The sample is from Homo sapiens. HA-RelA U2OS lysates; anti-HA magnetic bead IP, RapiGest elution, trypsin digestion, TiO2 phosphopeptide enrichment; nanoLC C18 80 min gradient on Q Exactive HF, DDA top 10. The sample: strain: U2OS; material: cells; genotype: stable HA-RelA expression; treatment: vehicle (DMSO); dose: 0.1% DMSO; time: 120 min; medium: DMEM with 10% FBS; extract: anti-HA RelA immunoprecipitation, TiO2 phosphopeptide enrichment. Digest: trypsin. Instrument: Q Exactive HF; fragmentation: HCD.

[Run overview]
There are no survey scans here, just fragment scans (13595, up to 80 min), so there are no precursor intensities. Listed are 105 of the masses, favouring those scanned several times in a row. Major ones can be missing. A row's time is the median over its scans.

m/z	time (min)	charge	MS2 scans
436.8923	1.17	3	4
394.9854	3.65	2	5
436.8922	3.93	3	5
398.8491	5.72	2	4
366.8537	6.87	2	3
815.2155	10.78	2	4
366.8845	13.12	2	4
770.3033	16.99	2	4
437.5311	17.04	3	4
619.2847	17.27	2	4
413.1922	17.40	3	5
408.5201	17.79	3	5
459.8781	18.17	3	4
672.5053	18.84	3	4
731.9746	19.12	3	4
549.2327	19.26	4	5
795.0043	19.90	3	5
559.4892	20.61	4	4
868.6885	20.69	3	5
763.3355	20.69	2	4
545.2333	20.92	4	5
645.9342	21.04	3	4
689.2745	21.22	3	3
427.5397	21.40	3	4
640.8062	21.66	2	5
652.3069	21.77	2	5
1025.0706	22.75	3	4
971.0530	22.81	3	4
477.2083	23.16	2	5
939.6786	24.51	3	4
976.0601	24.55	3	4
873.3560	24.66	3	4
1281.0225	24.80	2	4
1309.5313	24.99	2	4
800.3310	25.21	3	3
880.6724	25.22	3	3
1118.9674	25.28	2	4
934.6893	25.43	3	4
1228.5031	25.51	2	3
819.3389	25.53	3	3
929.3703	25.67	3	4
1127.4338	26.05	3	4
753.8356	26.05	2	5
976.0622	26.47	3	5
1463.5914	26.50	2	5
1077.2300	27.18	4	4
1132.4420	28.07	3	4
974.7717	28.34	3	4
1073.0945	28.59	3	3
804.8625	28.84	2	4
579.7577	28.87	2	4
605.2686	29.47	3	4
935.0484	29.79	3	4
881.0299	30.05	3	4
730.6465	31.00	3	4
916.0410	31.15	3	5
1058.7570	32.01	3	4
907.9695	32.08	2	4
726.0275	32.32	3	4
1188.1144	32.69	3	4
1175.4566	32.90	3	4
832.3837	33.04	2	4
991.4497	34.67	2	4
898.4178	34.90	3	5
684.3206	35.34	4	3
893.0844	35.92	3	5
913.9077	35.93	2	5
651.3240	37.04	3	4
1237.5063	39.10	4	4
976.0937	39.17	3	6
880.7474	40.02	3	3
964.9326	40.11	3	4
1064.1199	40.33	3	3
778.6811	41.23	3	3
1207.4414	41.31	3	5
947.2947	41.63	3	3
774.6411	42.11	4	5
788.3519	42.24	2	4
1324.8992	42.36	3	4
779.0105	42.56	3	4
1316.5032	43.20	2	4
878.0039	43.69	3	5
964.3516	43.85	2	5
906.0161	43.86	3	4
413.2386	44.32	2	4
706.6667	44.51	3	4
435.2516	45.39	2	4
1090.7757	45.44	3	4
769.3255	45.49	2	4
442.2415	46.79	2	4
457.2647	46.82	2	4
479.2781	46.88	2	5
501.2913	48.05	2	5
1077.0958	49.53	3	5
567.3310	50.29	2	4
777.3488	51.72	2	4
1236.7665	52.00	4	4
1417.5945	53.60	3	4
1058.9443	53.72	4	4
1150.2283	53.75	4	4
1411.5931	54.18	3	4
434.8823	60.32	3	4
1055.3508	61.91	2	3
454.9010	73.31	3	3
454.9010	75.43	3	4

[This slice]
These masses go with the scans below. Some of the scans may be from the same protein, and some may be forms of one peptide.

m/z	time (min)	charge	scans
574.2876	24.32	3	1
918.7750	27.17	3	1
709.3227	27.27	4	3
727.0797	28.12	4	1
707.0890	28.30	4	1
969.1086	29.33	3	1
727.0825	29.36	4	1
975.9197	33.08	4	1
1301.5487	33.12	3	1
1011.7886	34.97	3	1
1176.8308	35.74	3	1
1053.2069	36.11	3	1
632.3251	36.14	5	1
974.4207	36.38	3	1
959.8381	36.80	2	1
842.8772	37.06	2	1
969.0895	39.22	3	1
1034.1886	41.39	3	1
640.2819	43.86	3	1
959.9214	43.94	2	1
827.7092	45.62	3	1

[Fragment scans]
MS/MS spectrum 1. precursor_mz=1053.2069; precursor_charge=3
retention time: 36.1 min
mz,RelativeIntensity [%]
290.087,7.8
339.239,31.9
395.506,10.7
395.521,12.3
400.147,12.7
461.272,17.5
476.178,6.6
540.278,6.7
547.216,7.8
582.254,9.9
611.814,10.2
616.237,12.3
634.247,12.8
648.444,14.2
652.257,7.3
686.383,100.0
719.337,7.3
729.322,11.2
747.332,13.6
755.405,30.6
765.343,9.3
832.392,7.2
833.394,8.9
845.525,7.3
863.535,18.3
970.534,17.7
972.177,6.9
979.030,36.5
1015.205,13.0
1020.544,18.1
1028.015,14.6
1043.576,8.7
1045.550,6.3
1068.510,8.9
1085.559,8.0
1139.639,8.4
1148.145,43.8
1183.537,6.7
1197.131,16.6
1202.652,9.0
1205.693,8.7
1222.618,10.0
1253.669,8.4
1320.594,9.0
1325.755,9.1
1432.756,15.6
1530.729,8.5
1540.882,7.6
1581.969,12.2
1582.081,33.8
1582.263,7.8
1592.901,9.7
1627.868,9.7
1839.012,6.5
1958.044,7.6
Ranked matches:
  ASDGSFSLPLKPVISQPIHDSKS(+79.97)PGASNLK (strong)
From: Nuclear factor NF-kappa-B p100 subunit (NFKB2, Q00653)
Assignments:
339.239 internal PLK
400.147 b5-H2O
461.272 y4
540.278 internal PGASNL
547.216 b6-H2O
611.814 y12-H3PO4^2
634.247 b7-H2O
648.444 internal PLKPVI
652.257 b7
686.383 y7
747.332 b8-H2O
755.405 y8-H3PO4
765.343 b8
970.534 y10-H3PO4
979.030 b19-H2O^2
1020.544 prec-H3PO4^3
1028.015 y19^2
1045.550 b20^2
1068.510 y10
1085.559 b11-H2O
1148.145 y22-H3PO4^2
1183.537 y11
1197.131 y22^2
1222.618 y12-H3PO4
1253.669 y23^2
1320.594 y12
1432.756 y14-H3PO4
1530.729 y14
1627.868 b16
1958.044 b19-NH3

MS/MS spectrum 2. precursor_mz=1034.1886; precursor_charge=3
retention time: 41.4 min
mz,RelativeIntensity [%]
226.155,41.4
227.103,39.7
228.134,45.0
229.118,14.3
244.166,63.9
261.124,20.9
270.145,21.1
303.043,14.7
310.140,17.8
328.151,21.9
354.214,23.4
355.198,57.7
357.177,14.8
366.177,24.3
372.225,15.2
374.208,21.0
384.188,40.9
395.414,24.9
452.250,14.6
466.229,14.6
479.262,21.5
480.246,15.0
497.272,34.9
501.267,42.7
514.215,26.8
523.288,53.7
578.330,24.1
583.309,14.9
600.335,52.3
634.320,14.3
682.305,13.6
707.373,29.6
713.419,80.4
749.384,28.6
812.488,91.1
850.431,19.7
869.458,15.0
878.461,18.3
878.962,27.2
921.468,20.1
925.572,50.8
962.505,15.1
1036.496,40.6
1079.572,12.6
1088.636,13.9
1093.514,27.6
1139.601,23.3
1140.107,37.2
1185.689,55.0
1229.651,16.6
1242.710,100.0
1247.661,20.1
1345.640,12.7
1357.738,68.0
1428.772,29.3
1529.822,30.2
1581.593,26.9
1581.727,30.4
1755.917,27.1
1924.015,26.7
Ranked matches:
  LNSS(+79.97)IVEPKEPAPETADGPYLVIVEQPK (weak)
  LNS(+79.97)SIVEPKEPAPETADGPYLVIVEQPK (weak)
The peaks do not settle the modification site.
From: Nuclear factor NF-kappa-B p100 subunit (NFKB2, Q00653)
Assignments for the leading candidate:
226.155 y2-H2O
227.103 internal EP
228.134 b2
229.118 internal VE
244.166 y2
261.124 internal PY
310.140 internal PET-H2O
328.151 internal PET
354.214 y3-H2O
355.198 y3-NH3
357.177 internal VEQ
372.225 y3
374.208 internal PYL
384.188 b4-H3PO4
452.250 internal PKEP
497.272 b5-H3PO4
501.267 y4
514.215 internal PETAD
523.288 internal PKEPA
583.309 y5-NH3
600.335 y5
713.419 y6
812.488 y7
869.458 y16-H2O^2
878.461 y16^2
878.962 y16^2 M+1
925.572 y8
962.505 y18^2
1079.572 b10-H3PO4
1088.636 y9
1139.601 y21^2
1140.107 y21^2 M+1
1185.689 y10
1242.710 y11
1247.661 b12-H3PO4
1345.640 b12
1357.738 y12
1428.772 y13
1529.822 y14
1755.917 y16
1924.015 y18

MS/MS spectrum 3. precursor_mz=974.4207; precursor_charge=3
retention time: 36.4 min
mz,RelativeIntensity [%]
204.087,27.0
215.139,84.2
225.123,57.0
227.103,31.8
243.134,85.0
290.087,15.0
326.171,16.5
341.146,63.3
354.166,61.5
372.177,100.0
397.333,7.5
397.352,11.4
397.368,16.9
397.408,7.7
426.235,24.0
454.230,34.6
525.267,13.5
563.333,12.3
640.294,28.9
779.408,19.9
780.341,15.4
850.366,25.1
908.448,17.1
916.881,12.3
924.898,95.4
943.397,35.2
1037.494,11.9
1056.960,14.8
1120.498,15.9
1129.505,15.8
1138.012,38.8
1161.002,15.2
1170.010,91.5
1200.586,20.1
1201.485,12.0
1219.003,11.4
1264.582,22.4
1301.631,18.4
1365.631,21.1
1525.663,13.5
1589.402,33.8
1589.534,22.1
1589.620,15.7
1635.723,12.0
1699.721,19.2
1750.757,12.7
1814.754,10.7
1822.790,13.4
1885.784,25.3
Ranked matches:
  ELELPENIADSSC(+57.02)TGS(+79.97)TEESEM(+15.99)LKR (moderate)
  ELELPENIADSSC(+57.02)TGST(+79.97)EESEM(+15.99)LKR (very weak)
The peaks do not settle the modification site.
From: Mitogen-activated protein kinase kinase kinase 8 (MAP3K8, P41279)
Assignments for the leading candidate:
215.139 a2
225.123 b2-H2O
227.103 internal PE
243.134 b2
341.146 internal PEN
354.166 b3-H2O
372.177 b3
454.230 internal LPEN
525.267 internal PENIA
563.333 y4
640.294 internal PENIAD
779.408 y6
850.366 y15-H3PO4^2
908.448 y7
943.397 y17-H3PO4^2
1037.494 y8
1056.960 y19-H3PO4^2
1170.010 y21-H3PO4^2
1219.003 y21^2
1264.582 y11-H3PO4
1365.631 y12-H3PO4
1525.663 y13-H3PO4
1699.721 y15-H3PO4
1814.754 y16-H3PO4
1885.784 y17-H3PO4

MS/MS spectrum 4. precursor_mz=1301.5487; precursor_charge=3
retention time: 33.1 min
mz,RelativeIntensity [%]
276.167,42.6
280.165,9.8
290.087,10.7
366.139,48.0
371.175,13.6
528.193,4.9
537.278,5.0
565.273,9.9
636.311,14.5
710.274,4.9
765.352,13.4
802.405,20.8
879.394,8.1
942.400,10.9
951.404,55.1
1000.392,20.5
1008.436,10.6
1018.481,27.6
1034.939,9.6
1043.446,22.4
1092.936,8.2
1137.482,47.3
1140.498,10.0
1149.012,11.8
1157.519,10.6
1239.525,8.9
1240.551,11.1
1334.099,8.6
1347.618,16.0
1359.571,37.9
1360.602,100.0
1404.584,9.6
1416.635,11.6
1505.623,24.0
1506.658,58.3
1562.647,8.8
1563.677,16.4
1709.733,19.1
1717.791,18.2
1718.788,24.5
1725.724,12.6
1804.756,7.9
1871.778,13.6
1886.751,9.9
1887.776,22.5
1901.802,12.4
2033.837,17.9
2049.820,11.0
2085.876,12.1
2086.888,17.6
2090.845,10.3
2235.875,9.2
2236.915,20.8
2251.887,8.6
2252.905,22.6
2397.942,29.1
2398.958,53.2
Ranked matches:
  AGADIHAENEEPLC(+57.02)PLPSPPTSDSDS(+79.97)DSEGPEKDTR isolated at M+2 (weak)
  AGADIHAENEEPLC(+57.02)PLPSPPTSDS(+79.97)DSDSEGPEKDTR isolated at M+2 (very weak)
The peaks do not settle the modification site.
From: Nuclear factor NF-kappa-B p100 subunit (NFKB2, Q00653), if the peptide is right
Assignments for the leading candidate:
276.167 y2
371.175 internal PLC(+57.02)
537.278 a6
565.273 b6
636.311 b7
765.352 b8
802.405 y7
879.394 b9
951.404 y18-H3PO4^2
1000.392 y18^2
1008.436 b10
1018.481 y9
1043.446 y20-H3PO4^2
1137.482 b11
1347.618 b13
1404.584 y13-H3PO4
1717.791 b16
1718.788 b16 M+1
1804.756 y17-H3PO4
1901.802 y18-H3PO4
2085.876 y20-H3PO4
2086.888 y20-H3PO4 M+1

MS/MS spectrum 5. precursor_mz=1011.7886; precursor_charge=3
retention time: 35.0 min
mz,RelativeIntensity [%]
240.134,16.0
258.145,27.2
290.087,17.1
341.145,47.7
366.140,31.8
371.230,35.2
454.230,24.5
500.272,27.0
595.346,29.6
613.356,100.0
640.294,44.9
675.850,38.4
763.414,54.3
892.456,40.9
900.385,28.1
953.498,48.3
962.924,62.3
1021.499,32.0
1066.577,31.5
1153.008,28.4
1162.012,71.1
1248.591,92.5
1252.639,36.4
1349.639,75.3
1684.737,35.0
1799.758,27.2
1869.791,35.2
Ranked matches:
  KELELPENIADSSC(+57.02)TGS(+79.97)TEESEMLKR (weak)
  KELELPENIADSSC(+57.02)TGST(+79.97)EESEMLKR (very weak)
The peaks do not settle the modification site.
From: Mitogen-activated protein kinase kinase kinase 8 (MAP3K8, P41279)
Assignments for the leading candidate:
240.134 b2-H2O
258.145 b2
341.145 internal PEN
371.230 b3
454.230 internal LPEN
500.272 b4
595.346 b5-H2O
613.356 b5
640.294 internal PENIAD
763.414 y6
892.456 y7
953.498 b8
1021.499 y8
1066.577 b9
1162.012 y21-H3PO4^2
1248.591 y11-H3PO4
1252.639 b11
1349.639 y12-H3PO4
1869.791 y17-H3PO4

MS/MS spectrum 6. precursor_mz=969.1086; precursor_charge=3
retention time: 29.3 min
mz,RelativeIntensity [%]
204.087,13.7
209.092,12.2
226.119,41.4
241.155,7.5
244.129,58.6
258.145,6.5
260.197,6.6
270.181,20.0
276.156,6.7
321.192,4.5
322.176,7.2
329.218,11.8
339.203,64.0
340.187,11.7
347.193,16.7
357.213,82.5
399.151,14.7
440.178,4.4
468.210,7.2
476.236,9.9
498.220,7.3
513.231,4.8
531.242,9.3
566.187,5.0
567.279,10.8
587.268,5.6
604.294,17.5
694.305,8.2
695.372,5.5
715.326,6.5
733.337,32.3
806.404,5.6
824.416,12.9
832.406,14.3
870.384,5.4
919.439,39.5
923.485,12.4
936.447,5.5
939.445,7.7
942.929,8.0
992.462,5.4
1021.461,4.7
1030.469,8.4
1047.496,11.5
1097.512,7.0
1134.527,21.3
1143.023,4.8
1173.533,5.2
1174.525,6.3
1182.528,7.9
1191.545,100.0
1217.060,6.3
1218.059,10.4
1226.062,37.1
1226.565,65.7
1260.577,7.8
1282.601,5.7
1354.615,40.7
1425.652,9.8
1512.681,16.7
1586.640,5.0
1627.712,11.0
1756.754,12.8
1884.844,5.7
Ranked matches:
  DKLPS(+79.97)TAEVKEDSAYGSQSVEQEAEK (moderate)
  DKLPST(+79.97)AEVKEDSAYGSQSVEQEAEK (very weak)
The peaks do not settle the modification site.
From: Nuclear factor NF-kappa-B p100 subunit (NFKB2, Q00653)
Assignments for the leading candidate:
226.119 b2-H2O
244.129 b2
258.145 y2-H2O
276.156 y2
329.218 a3
339.203 b3-H2O
340.187 b3-NH3
347.193 y3
357.213 b3
476.236 y4
566.187 internal PS(+79.97)TAE
587.268 y5-NH3
604.294 y5
695.372 b7-H3PO4
715.326 y6-H2O
733.337 y6
824.416 b8-H3PO4
832.406 y7
919.439 y8
923.485 b9-H3PO4
936.447 prec-H3PO4^3
942.929 y17^2
992.462 y18^2
1021.461 b9
1030.469 y9-NH3
1047.496 y9
1134.527 y10
1143.023 y21^2
1173.533 y11-H2O
1174.525 y11-NH3
1191.545 y11
1226.062 y23-H3PO4^2
1226.565 y23-H3PO4^2 M+1
1260.577 b11-H2O
1282.601 y24-H3PO4^2
1354.615 y12
1425.652 y13
1512.681 y14
1627.712 y15
1756.754 y16
1884.844 y17

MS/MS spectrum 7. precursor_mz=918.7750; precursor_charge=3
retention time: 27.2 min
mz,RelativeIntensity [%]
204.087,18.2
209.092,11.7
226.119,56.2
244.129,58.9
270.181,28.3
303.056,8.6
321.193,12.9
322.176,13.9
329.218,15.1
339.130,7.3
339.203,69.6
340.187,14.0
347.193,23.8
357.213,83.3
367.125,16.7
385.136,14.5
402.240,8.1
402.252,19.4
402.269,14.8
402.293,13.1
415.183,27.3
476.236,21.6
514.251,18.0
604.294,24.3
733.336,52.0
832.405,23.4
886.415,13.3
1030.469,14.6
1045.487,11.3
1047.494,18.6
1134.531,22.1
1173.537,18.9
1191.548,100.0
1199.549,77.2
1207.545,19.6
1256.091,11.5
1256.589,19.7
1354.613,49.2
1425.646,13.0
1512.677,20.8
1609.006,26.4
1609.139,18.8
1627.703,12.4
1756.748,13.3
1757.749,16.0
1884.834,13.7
Ranked matches:
  DKLPSTEVKEDSAYGSQSVEQEAEK (very strong)
From: a variant or close relative of Nuclear factor NF-kappa-B p100 subunit (NFKB2, Q00653)
Assignments:
226.119 b2-H2O
244.129 b2
329.218 a3
339.203 b3-H2O
340.187 b3-NH3
347.193 y3
357.213 b3
415.183 internal PSTE
476.236 y4
514.251 internal PSTEV
604.294 y5
733.336 y6
832.405 y7
1030.469 y9-NH3
1047.494 y9
1134.531 y10
1173.537 y11-H2O
1191.548 y11
1199.549 y22^2
1256.091 y23^2
1256.589 y23^2 M+1
1354.613 y12
1425.646 y13
1512.677 y14
1627.703 y15
1756.748 y16
1757.749 y16 M+1
1884.834 y17

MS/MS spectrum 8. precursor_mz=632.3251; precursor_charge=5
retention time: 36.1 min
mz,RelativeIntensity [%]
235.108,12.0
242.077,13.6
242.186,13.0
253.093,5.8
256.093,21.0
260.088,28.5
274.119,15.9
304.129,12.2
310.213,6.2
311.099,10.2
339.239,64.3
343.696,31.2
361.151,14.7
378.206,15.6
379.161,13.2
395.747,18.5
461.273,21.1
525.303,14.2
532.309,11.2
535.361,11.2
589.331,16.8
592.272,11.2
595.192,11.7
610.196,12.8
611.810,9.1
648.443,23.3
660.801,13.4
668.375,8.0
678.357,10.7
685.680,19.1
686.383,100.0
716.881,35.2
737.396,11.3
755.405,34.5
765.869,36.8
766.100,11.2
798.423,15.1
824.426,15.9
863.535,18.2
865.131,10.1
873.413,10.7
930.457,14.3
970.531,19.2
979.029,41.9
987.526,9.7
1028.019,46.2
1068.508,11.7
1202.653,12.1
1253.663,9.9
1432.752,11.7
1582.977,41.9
Same neutral mass as scan 1, at another charge and at about the same time. Shared peaks include scan 1's y4, y7, y10 and y19^2.
Ranked matches:
  ASDGSFSLPLKPVISQPIHDSKS(+79.97)PGASNLK (strong)
From: Nuclear factor NF-kappa-B p100 subunit (NFKB2, Q00653)
Assignments:
235.108 internal SF
242.077 internal SDG-H2O
242.186 y2-H2O
253.093 internal HD
256.093 b3-H2O
260.088 internal SDG
310.213 internal PVI
339.239 internal PLK
343.696 y7^2
378.206 y8-H3PO4^2
379.161 internal GSFS
461.273 y4
525.303 internal PVISQ
532.309 y5
535.361 internal PLKPV
589.331 y6
592.272 y11^2
611.810 y12-H3PO4^2
648.443 internal PLKPVI
660.801 y12^2
668.375 y7-H2O
678.357 internal PIHDSK
685.680 y19^3
686.383 y7
716.881 y14-H3PO4^2
755.405 y8-H3PO4
765.869 y14^2
798.423 y22^3
824.426 y16-H3PO4^2
865.131 y24^3
873.413 y16^2
970.531 y10-H3PO4
979.029 b19-H2O^2
1028.019 y19^2
1068.508 y10
1432.752 y14-H3PO4

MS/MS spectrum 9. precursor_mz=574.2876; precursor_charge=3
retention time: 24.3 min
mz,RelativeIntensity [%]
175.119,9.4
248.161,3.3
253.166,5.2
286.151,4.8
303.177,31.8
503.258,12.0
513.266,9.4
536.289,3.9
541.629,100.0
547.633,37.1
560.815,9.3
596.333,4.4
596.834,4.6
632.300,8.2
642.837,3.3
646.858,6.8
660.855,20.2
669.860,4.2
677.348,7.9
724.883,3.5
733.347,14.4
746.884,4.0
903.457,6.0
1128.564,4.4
Ranked matches:
  LRS(+79.97)RPQGLTEAEQR (very strong)
From: Nuclear factor NF-kappa-B p100 subunit (NFKB2, Q00653)
Assignments:
175.119 y1
248.161 b4-H3PO4^2
253.166 b2-NH3
286.151 y2-NH3
303.177 y2
503.258 y4
541.629 prec-H3PO4^3
560.815 b10-H3PO4^2
596.333 b11-H3PO4^2
596.834 b11-H3PO4^2 M+1
632.300 y5
642.837 y11^2
660.855 b12-H3PO4^2
677.348 y12-H3PO4^2
724.883 b13-H3PO4^2
733.347 y6
903.457 y8
1128.564 y10

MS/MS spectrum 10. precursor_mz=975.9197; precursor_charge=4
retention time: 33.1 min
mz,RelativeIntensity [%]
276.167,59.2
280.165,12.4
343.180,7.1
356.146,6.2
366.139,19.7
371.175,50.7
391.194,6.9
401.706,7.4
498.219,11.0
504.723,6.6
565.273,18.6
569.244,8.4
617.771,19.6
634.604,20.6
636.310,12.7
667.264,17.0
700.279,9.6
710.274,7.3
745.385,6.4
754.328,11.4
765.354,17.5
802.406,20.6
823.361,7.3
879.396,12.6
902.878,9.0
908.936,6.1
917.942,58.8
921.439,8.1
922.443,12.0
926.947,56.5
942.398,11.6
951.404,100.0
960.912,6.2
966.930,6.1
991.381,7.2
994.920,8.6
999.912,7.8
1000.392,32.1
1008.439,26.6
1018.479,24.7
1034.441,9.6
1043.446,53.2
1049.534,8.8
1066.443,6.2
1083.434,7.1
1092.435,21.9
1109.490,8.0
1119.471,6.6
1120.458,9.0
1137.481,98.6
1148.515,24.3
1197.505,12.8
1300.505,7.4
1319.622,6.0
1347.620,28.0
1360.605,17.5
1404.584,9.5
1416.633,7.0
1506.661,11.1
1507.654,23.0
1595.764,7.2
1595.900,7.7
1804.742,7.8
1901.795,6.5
Ranked matches:
  AGADIHAENEEPLC(+57.02)PLPSPPTSDSDS(+79.97)DSEGPEKDTR (strong)
  AGADIHAENEEPLC(+57.02)PLPSPPTSDS(+79.97)DSDSEGPEKDTR (very weak)
The peaks do not settle the modification site.
From: Nuclear factor NF-kappa-B p100 subunit (NFKB2, Q00653)
Assignments for the leading candidate:
276.167 y2
356.146 internal EEP
371.175 internal PLC(+57.02)
391.194 y3
401.706 y7^2
498.219 internal PPTSD
504.723 b10^2
565.273 b6
569.244 b11^2
617.771 b12^2
636.310 b7
667.264 y18^3
745.385 y6
754.328 b14^2
765.354 b8
802.406 y7
879.396 b9
902.878 y17-H3PO4^2
991.381 y18-H2O^2
994.920 y19-H3PO4^2
1000.392 y18^2
1008.439 b10
1018.479 y9
1043.446 y20-H3PO4^2
1083.434 y20-H2O^2
1092.435 y20^2
1109.490 a11
1119.471 b11-H2O
1120.458 b11-NH3
1137.481 b11
1148.515 y22-H3PO4^2
1197.505 y22^2
1300.505 y11
1319.622 a13
1347.620 b13
1404.584 y13-H3PO4
1507.654 b14
1804.742 y17-H3PO4
1901.795 y18-H3PO4

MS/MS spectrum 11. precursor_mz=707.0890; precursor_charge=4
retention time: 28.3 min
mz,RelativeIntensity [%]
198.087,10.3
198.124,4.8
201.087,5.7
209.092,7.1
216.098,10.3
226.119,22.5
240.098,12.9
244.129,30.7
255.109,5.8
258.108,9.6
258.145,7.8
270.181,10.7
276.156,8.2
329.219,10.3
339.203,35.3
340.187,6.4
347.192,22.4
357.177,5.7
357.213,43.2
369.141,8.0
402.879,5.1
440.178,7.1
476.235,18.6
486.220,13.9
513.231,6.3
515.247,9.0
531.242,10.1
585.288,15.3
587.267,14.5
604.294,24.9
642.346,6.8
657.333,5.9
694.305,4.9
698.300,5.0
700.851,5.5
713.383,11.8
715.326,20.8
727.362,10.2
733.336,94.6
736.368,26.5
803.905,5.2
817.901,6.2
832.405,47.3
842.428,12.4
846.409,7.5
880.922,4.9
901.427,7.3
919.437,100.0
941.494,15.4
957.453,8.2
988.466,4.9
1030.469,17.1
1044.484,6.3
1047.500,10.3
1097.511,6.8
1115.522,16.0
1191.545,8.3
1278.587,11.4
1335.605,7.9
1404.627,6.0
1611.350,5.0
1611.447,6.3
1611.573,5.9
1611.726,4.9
Ranked matches:
  DKLPSTAEVKEDSAYGSQSVEQEAEK (very strong)
From: Nuclear factor NF-kappa-B p100 subunit (NFKB2, Q00653)
Assignments:
198.087 internal SQ-H2O
201.087 internal AE
216.098 internal SQ
226.119 b2-H2O
240.098 internal EQ-H2O
244.129 b2
258.108 internal EQ
258.145 y2-H2O
276.156 y2
329.219 a3
339.203 b3-H2O
340.187 b3-NH3
347.192 y3
357.177 internal VEQ
357.213 b3
476.235 y4
486.220 internal VEQE
515.247 y9-H2O^2
585.288 internal PSTAEV
587.267 y5-NH3
604.294 y5
642.346 b6
657.333 b12^2
700.851 b13^2
713.383 b7
715.326 y6-H2O
727.362 b14-H2O^2
733.336 y6
736.368 b14^2
817.901 b15^2
832.405 y7
842.428 b8
846.409 b16^2
880.922 b17-H2O^2
901.427 y8-H2O
919.437 y8
941.494 b9
988.466 b19-H2O^2
1030.469 y9-NH3
1047.500 y9
1191.545 y11

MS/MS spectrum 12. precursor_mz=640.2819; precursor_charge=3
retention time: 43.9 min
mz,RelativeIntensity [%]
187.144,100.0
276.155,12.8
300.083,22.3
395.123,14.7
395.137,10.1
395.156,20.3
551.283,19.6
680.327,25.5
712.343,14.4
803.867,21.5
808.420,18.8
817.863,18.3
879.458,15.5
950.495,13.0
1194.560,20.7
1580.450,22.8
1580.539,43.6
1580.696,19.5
Ranked matches:
  TLS(+79.97)DDLDEAAKEFQEK (strong)
From: RNA cytidine acetyltransferase (NAT10, Q9H0A0)
Assignments:
187.144 a2
276.155 y2
551.283 y4
680.327 y5
803.867 y14-H3PO4^2
808.420 y6
879.458 y7
950.495 y8
1194.560 y10

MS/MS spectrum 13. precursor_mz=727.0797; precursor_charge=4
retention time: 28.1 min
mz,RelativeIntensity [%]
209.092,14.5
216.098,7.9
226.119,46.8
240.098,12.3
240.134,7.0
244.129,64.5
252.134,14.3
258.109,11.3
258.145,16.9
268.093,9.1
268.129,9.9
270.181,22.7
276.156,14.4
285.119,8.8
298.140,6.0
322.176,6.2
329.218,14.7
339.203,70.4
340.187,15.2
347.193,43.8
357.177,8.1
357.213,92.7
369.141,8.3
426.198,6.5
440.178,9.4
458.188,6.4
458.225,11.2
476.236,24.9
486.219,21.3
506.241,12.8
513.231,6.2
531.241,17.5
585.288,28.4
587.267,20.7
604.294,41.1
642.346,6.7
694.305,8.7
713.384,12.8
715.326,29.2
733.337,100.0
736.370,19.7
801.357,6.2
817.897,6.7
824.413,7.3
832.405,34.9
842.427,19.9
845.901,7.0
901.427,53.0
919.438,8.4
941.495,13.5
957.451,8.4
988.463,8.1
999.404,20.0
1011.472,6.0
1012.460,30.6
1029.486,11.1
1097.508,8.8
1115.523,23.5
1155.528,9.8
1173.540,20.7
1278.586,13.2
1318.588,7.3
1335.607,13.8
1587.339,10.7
Compared with scan 11, the neutral mass is about 79.96 Da heavier. Shared peaks include scan 11's b14^2, b15^2, y2, y3, y4, y5, y6 and y7. Shifted by that mass: that scan's y8 to 999.404.
Ranked matches:
  DKLPSTAEVKEDSAYGSQS(+79.97)VEQEAEK (weak)
  DKLPSTAEVKEDSAYGS(+79.97)QSVEQEAEK (very weak)
The peaks do not settle the modification site.
From: Nuclear factor NF-kappa-B p100 subunit (NFKB2, Q00653)
Assignments for the leading candidate:
216.098 internal SQ
226.119 b2-H2O
240.098 internal EQ-H2O
244.129 b2
258.109 internal EQ
258.145 y2-H2O
276.156 y2
329.218 a3
339.203 b3-H2O
340.187 b3-NH3
347.193 y3
357.177 internal VEQ
357.213 b3
458.188 internal EQEA
458.225 y4-H2O
476.236 y4
486.219 internal VEQE
585.288 internal PSTAEV
587.267 y5-NH3
604.294 y5
642.346 b6
713.384 b7
715.326 y6-H2O
733.337 y6
736.370 b14^2
817.897 b15^2
824.413 b8-H2O
832.405 y7
842.427 b8
901.427 y8-H3PO4
941.495 b9
988.463 b19-H3PO4^2
999.404 y8
1029.486 y9-H3PO4
1173.540 y11-H3PO4

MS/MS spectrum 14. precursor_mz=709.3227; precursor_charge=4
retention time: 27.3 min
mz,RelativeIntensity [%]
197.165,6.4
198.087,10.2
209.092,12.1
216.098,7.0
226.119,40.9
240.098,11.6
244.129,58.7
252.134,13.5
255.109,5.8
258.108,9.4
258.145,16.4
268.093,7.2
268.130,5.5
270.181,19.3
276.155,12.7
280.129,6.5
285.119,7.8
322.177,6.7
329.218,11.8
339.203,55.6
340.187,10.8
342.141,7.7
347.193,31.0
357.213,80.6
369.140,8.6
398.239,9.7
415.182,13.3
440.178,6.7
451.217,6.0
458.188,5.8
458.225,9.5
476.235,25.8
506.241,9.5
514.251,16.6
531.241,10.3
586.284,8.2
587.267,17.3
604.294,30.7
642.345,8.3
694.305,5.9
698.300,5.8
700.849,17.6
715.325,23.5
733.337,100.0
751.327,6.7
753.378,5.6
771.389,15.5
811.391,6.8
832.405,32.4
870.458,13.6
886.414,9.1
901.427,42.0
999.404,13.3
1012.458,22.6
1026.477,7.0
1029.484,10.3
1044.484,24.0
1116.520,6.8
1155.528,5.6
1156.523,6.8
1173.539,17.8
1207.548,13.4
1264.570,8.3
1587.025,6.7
Compared with scan 7, the neutral mass is about 79.96 Da heavier. Recurring here: that scan's b2, b3, y3, y4, y5, y6 and y7.
Ranked matches:
  DKLPSTEVKEDSAYGSQS(+79.97)VEQEAEK (very strong)
From: a variant or close relative of Nuclear factor NF-kappa-B p100 subunit (NFKB2, Q00653)
Assignments:
198.087 internal SQ-H2O
216.098 internal SQ
226.119 b2-H2O
240.098 internal EQ-H2O
244.129 b2
258.108 internal EQ
258.145 y2-H2O
276.155 y2
329.218 a3
339.203 b3-H2O
340.187 b3-NH3
347.193 y3
357.213 b3
415.182 internal PSTE
451.217 y8-H3PO4^2
458.188 internal EQEA
458.225 y4-H2O
476.235 y4
514.251 internal PSTEV
586.284 y5-H2O
587.267 y5-NH3
604.294 y5
642.345 b6
700.849 b13^2
715.325 y6-H2O
733.337 y6
753.378 b7-H2O
771.389 b7
832.405 y7
870.458 b8
901.427 y8-H3PO4
999.404 y8
1029.484 y9-H3PO4
1116.520 y10-H3PO4
1173.539 y11-H3PO4

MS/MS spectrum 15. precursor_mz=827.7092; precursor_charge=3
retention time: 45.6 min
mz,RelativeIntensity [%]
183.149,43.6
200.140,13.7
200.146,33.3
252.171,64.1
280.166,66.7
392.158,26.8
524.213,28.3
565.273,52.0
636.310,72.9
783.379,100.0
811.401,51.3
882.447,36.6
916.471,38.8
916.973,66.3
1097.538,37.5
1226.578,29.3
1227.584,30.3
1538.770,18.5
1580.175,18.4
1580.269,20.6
Ranked matches:
  SSS(+79.97)PIPLT(+79.97)PSKEGSAVFAGFEGR (weak)
  SS(+79.97)SPIPLT(+79.97)PSKEGSAVFAGFEGR (very weak)
  S(+79.97)SSPIPLT(+79.97)PSKEGSAVFAGFEGR (very weak)
  SSS(+79.97)PIPLTPS(+79.97)KEGSAVFAGFEGR (very weak)
The peaks do not settle the modification site.
From: MSL complex subunit 3 (MSL3, Q8N5Y2)
Assignments for the leading candidate:
392.158 internal PLT(+79.97)
565.273 y5
636.310 y6
783.379 y7
811.401 y16-H3PO4^2
882.447 y8
916.471 y18-H3PO4^2
916.973 y18-H3PO4^2 M+1
1097.538 y11
1226.578 y12
1227.584 y12 M+1
1538.770 y15

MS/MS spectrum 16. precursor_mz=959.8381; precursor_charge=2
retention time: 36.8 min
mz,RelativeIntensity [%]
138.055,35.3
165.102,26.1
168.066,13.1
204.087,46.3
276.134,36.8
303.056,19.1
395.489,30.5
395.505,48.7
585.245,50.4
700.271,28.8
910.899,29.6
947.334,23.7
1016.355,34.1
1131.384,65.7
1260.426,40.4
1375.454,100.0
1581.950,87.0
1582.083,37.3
Ranked matches:
  GLFQDEDS(+79.97)C(+57.02)SDC(+57.02)SYR (very strong)
From: SHC SH2 domain-binding protein 1 (SHCBP1, Q8NEM2)
Assignments:
276.134 internal FQ
585.245 y4
700.271 y5
947.334 y7
1016.355 y8-H3PO4
1131.384 y9-H3PO4
1260.426 y10-H3PO4
1375.454 y11-H3PO4

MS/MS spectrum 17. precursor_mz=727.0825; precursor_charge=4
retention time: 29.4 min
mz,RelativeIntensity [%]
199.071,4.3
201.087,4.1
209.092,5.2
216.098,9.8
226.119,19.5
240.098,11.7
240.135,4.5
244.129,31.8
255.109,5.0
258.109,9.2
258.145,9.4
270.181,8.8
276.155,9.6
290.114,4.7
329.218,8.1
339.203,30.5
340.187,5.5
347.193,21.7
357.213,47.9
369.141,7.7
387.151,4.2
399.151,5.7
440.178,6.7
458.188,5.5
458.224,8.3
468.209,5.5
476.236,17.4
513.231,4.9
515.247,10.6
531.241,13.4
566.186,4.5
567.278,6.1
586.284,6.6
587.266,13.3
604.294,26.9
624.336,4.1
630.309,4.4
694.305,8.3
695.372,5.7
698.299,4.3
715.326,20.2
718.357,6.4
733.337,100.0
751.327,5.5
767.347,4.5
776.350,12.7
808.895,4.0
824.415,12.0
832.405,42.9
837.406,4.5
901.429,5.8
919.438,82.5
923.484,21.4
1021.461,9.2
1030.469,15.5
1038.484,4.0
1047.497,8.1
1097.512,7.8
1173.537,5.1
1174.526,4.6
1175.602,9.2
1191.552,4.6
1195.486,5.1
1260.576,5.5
Against scan 11, this peptide measures about 79.97 Da heavier. The peaks in common include that scan's y3, y4, y5, y6, y7, y8, y9 and y11. Shifted by that mass, divided by the ion's charge: scan 11's b9 to 1021.461, b14^2 to 776.350.
Ranked matches:
  DKLPS(+79.97)TAEVKEDSAYGSQSVEQEAEK (weak)
  DKLPST(+79.97)AEVKEDSAYGSQSVEQEAEK (weak)
The peaks do not settle the modification site.
From: Nuclear factor NF-kappa-B p100 subunit (NFKB2, Q00653)
Assignments for the leading candidate:
201.087 internal AE
216.098 internal SQ
226.119 b2-H2O
240.098 internal EQ-H2O
244.129 b2
258.109 internal EQ
258.145 y2-H2O
276.155 y2
329.218 a3
339.203 b3-H2O
340.187 b3-NH3
347.193 y3
357.213 b3
369.141 internal EQE-H2O
387.151 internal EQE
458.188 internal EQEA
458.224 y4-H2O
476.236 y4
515.247 y9-H2O^2
566.186 internal PS(+79.97)TAE
586.284 y5-H2O
587.266 y5-NH3
604.294 y5
624.336 b6-H3PO4
695.372 b7-H3PO4
715.326 y6-H2O
733.337 y6
767.347 b14-H2O^2
776.350 b14^2
808.895 b15-H3PO4^2
824.415 b8-H3PO4
832.405 y7
837.406 b16-H3PO4^2
901.429 y8-H2O
919.438 y8
923.484 b9-H3PO4
1021.461 b9
1030.469 y9-NH3
1047.497 y9
1173.537 y11-H2O
1174.526 y11-NH3
1191.552 y11

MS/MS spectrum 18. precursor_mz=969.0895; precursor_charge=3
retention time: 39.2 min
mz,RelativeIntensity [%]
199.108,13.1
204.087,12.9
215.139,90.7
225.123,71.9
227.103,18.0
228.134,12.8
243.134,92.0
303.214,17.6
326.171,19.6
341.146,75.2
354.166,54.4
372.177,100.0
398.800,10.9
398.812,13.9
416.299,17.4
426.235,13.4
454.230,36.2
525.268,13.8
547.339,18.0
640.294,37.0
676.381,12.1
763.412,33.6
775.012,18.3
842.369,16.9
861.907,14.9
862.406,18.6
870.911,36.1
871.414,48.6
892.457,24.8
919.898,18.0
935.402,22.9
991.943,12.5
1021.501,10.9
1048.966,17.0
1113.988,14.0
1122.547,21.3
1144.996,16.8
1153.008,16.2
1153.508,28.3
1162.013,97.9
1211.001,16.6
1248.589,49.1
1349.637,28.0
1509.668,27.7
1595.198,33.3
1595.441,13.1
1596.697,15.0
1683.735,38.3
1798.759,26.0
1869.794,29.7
Ranked matches:
  ELELPENIADSSC(+57.02)TGS(+79.97)TEESEMLKR (strong)
From: Mitogen-activated protein kinase kinase kinase 8 (MAP3K8, P41279)
Assignments:
199.108 internal PE-CO
215.139 a2
225.123 b2-H2O
227.103 internal PE
228.134 internal NI
243.134 b2
303.214 y2
341.146 internal PEN
354.166 b3-H2O
372.177 b3
416.299 y3
454.230 internal LPEN
525.268 internal PENIA
547.339 y4
640.294 internal PENIAD
676.381 y5
763.412 y6
842.369 y15-H3PO4^2
892.457 y7
935.402 y17-H3PO4^2
991.943 y18-H3PO4^2
1021.501 y8
1048.966 y19-H3PO4^2
1122.547 y9
1162.013 y21-H3PO4^2
1211.001 y21^2
1248.589 y11-H3PO4
1349.637 y12-H3PO4
1509.668 y13-H3PO4
1596.697 y14-H3PO4
1683.735 y15-H3PO4
1798.759 y16-H3PO4
1869.794 y17-H3PO4

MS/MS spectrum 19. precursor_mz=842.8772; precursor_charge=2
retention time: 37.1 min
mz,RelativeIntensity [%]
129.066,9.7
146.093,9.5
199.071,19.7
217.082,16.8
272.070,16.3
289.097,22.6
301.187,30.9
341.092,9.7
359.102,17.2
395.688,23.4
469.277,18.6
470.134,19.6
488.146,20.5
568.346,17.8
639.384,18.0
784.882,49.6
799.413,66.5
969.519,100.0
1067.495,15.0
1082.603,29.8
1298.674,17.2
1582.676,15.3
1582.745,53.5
Ranked matches:
  QC(+57.02)SELGIC(+57.02)AVS(+79.97)VGPK (very strong)
From: Nuclear factor NF-kappa-B p100 subunit (NFKB2, Q00653)
Assignments:
199.071 internal SE-H2O
217.082 internal SE
272.070 b2-NH3
289.097 b2
301.187 y3
359.102 b3-NH3
469.277 y5-H3PO4
488.146 b4-NH3
568.346 y6-H3PO4
639.384 y7-H3PO4
799.413 y8-H3PO4
969.519 y10-H3PO4
1067.495 y10
1082.603 y11-H3PO4
1298.674 y13-H3PO4

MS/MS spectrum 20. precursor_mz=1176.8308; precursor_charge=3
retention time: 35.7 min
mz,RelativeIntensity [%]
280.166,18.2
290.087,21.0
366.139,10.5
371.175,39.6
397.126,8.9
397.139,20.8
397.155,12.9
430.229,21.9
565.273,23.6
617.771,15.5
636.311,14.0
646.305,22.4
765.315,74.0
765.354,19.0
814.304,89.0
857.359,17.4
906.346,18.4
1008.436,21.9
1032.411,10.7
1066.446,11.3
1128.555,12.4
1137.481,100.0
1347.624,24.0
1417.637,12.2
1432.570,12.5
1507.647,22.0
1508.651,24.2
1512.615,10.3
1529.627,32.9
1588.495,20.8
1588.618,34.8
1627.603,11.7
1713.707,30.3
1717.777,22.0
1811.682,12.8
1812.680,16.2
Ranked matches:
  AGADIHAENEEPLC(+57.02)PLPSPPTSDS(+79.97)DSDSEGPEK (weak)
  AGADIHAENEEPLC(+57.02)PLPSPPTSDSDS(+79.97)DSEGPEK (very weak)
  AGADIHAENEEPLC(+57.02)PLPSPPTS(+79.97)DSDSDSEGPEK (very weak)
The peaks do not settle the modification site.
From: Nuclear factor NF-kappa-B p100 subunit (NFKB2, Q00653)
Assignments for the leading candidate:
371.175 internal PLC(+57.02)
430.229 y4
565.273 b6
617.771 b12^2
636.311 b7
646.305 y6
765.315 y15-H3PO4^2
765.354 b8
814.304 y15^2
857.359 y17-H3PO4^2
906.346 y17^2
1008.436 b10
1032.411 y10-H3PO4
1137.481 b11
1347.624 b13
1432.570 y14-H3PO4
1507.647 b14
1508.651 b14 M+1
1529.627 y15-H3PO4
1627.603 y15
1713.707 y17-H3PO4
1717.777 b16
1811.682 y17
1812.680 y17 M+1

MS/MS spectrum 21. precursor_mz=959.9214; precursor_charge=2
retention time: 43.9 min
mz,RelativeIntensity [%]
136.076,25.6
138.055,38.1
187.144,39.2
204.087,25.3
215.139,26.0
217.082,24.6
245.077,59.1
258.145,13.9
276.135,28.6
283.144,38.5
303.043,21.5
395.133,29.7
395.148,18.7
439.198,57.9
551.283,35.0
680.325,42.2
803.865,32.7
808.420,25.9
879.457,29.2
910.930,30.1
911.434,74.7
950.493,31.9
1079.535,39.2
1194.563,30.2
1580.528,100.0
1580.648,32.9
Same neutral mass as scan 12, in a different charge state and at about the same time. The peaks in common include scan 12's y4, y5, y6, y7, y8 and y10.
Ranked matches:
  TLS(+79.97)DDLDEAAKEFQEK (very strong)
From: RNA cytidine acetyltransferase (NAT10, Q9H0A0)
Assignments:
187.144 a2
215.139 b2
258.145 y2-H2O
551.283 y4
680.325 y5
803.865 y14-H3PO4^2
808.420 y6
879.457 y7
910.930 prec-H3PO4^2
950.493 y8
1079.535 y9
1194.563 y10

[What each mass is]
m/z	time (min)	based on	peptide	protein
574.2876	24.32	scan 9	LRS(+79.97)RPQGLTEAEQR	NFKB2
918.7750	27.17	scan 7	DKLPSTEVKEDSAYGSQSVEQEAEK	a variant or close relative of NFKB2
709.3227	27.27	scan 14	DKLPSTEVKEDSAYGSQS(+79.97)VEQEAEK	a variant or close relative of NFKB2
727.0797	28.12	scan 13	DKLPSTAEVKEDSAYGSQS(+79.97)VEQEAEK (site uncertain)	NFKB2
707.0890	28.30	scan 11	DKLPSTAEVKEDSAYGSQSVEQEAEK	NFKB2
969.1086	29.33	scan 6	DKLPS(+79.97)TAEVKEDSAYGSQSVEQEAEK (site uncertain)	NFKB2
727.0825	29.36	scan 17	DKLPS(+79.97)TAEVKEDSAYGSQSVEQEAEK (site uncertain)	NFKB2
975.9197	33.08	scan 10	AGADIHAENEEPLC(+57.02)PLPSPPTSDSDS(+79.97)DSEGPEKDTR (site uncertain)	NFKB2
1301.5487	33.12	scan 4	AGADIHAENEEPLC(+57.02)PLPSPPTSDSDS(+79.97)DSEGPEKDTR isolated at M+2 (only a guess)	NFKB2, if the peptide is right
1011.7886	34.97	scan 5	KELELPENIADSSC(+57.02)TGS(+79.97)TEESEMLKR (site uncertain)	MAP3K8
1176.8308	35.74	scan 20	AGADIHAENEEPLC(+57.02)PLPSPPTSDS(+79.97)DSDSEGPEK (site uncertain)	NFKB2
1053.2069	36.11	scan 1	ASDGSFSLPLKPVISQPIHDSKS(+79.97)PGASNLK	NFKB2
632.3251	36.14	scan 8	ASDGSFSLPLKPVISQPIHDSKS(+79.97)PGASNLK	NFKB2
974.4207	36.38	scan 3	ELELPENIADSSC(+57.02)TGS(+79.97)TEESEM(+15.99)LKR (site uncertain)	MAP3K8
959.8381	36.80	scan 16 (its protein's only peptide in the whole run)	GLFQDEDS(+79.97)C(+57.02)SDC(+57.02)SYR	SHCBP1 (rests on one peptide)
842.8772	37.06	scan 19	QC(+57.02)SELGIC(+57.02)AVS(+79.97)VGPK	NFKB2
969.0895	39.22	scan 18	ELELPENIADSSC(+57.02)TGS(+79.97)TEESEMLKR	MAP3K8
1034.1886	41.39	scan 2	LNSS(+79.97)IVEPKEPAPETADGPYLVIVEQPK (site uncertain)	NFKB2
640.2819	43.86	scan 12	TLS(+79.97)DDLDEAAKEFQEK	NAT10
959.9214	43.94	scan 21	TLS(+79.97)DDLDEAAKEFQEK	NAT10
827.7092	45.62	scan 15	SSS(+79.97)PIPLT(+79.97)PSKEGSAVFAGFEGR (site uncertain)	MSL3

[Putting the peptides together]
- Scans 1, 2, 6, 7, 8, 9, 10, 11, 13, 14, 17, 19 and 20: 8 peptides of Nuclear factor NF-kappa-B p100 subunit (NFKB2, Q00653) or of its close relatives. Scan 4 may belong here too.
- Scans 3, 5 and 18: 2 peptides of Mitogen-activated protein kinase kinase kinase 8 (MAP3K8, P41279). These scans cover residues 415-440 of its 467 residues.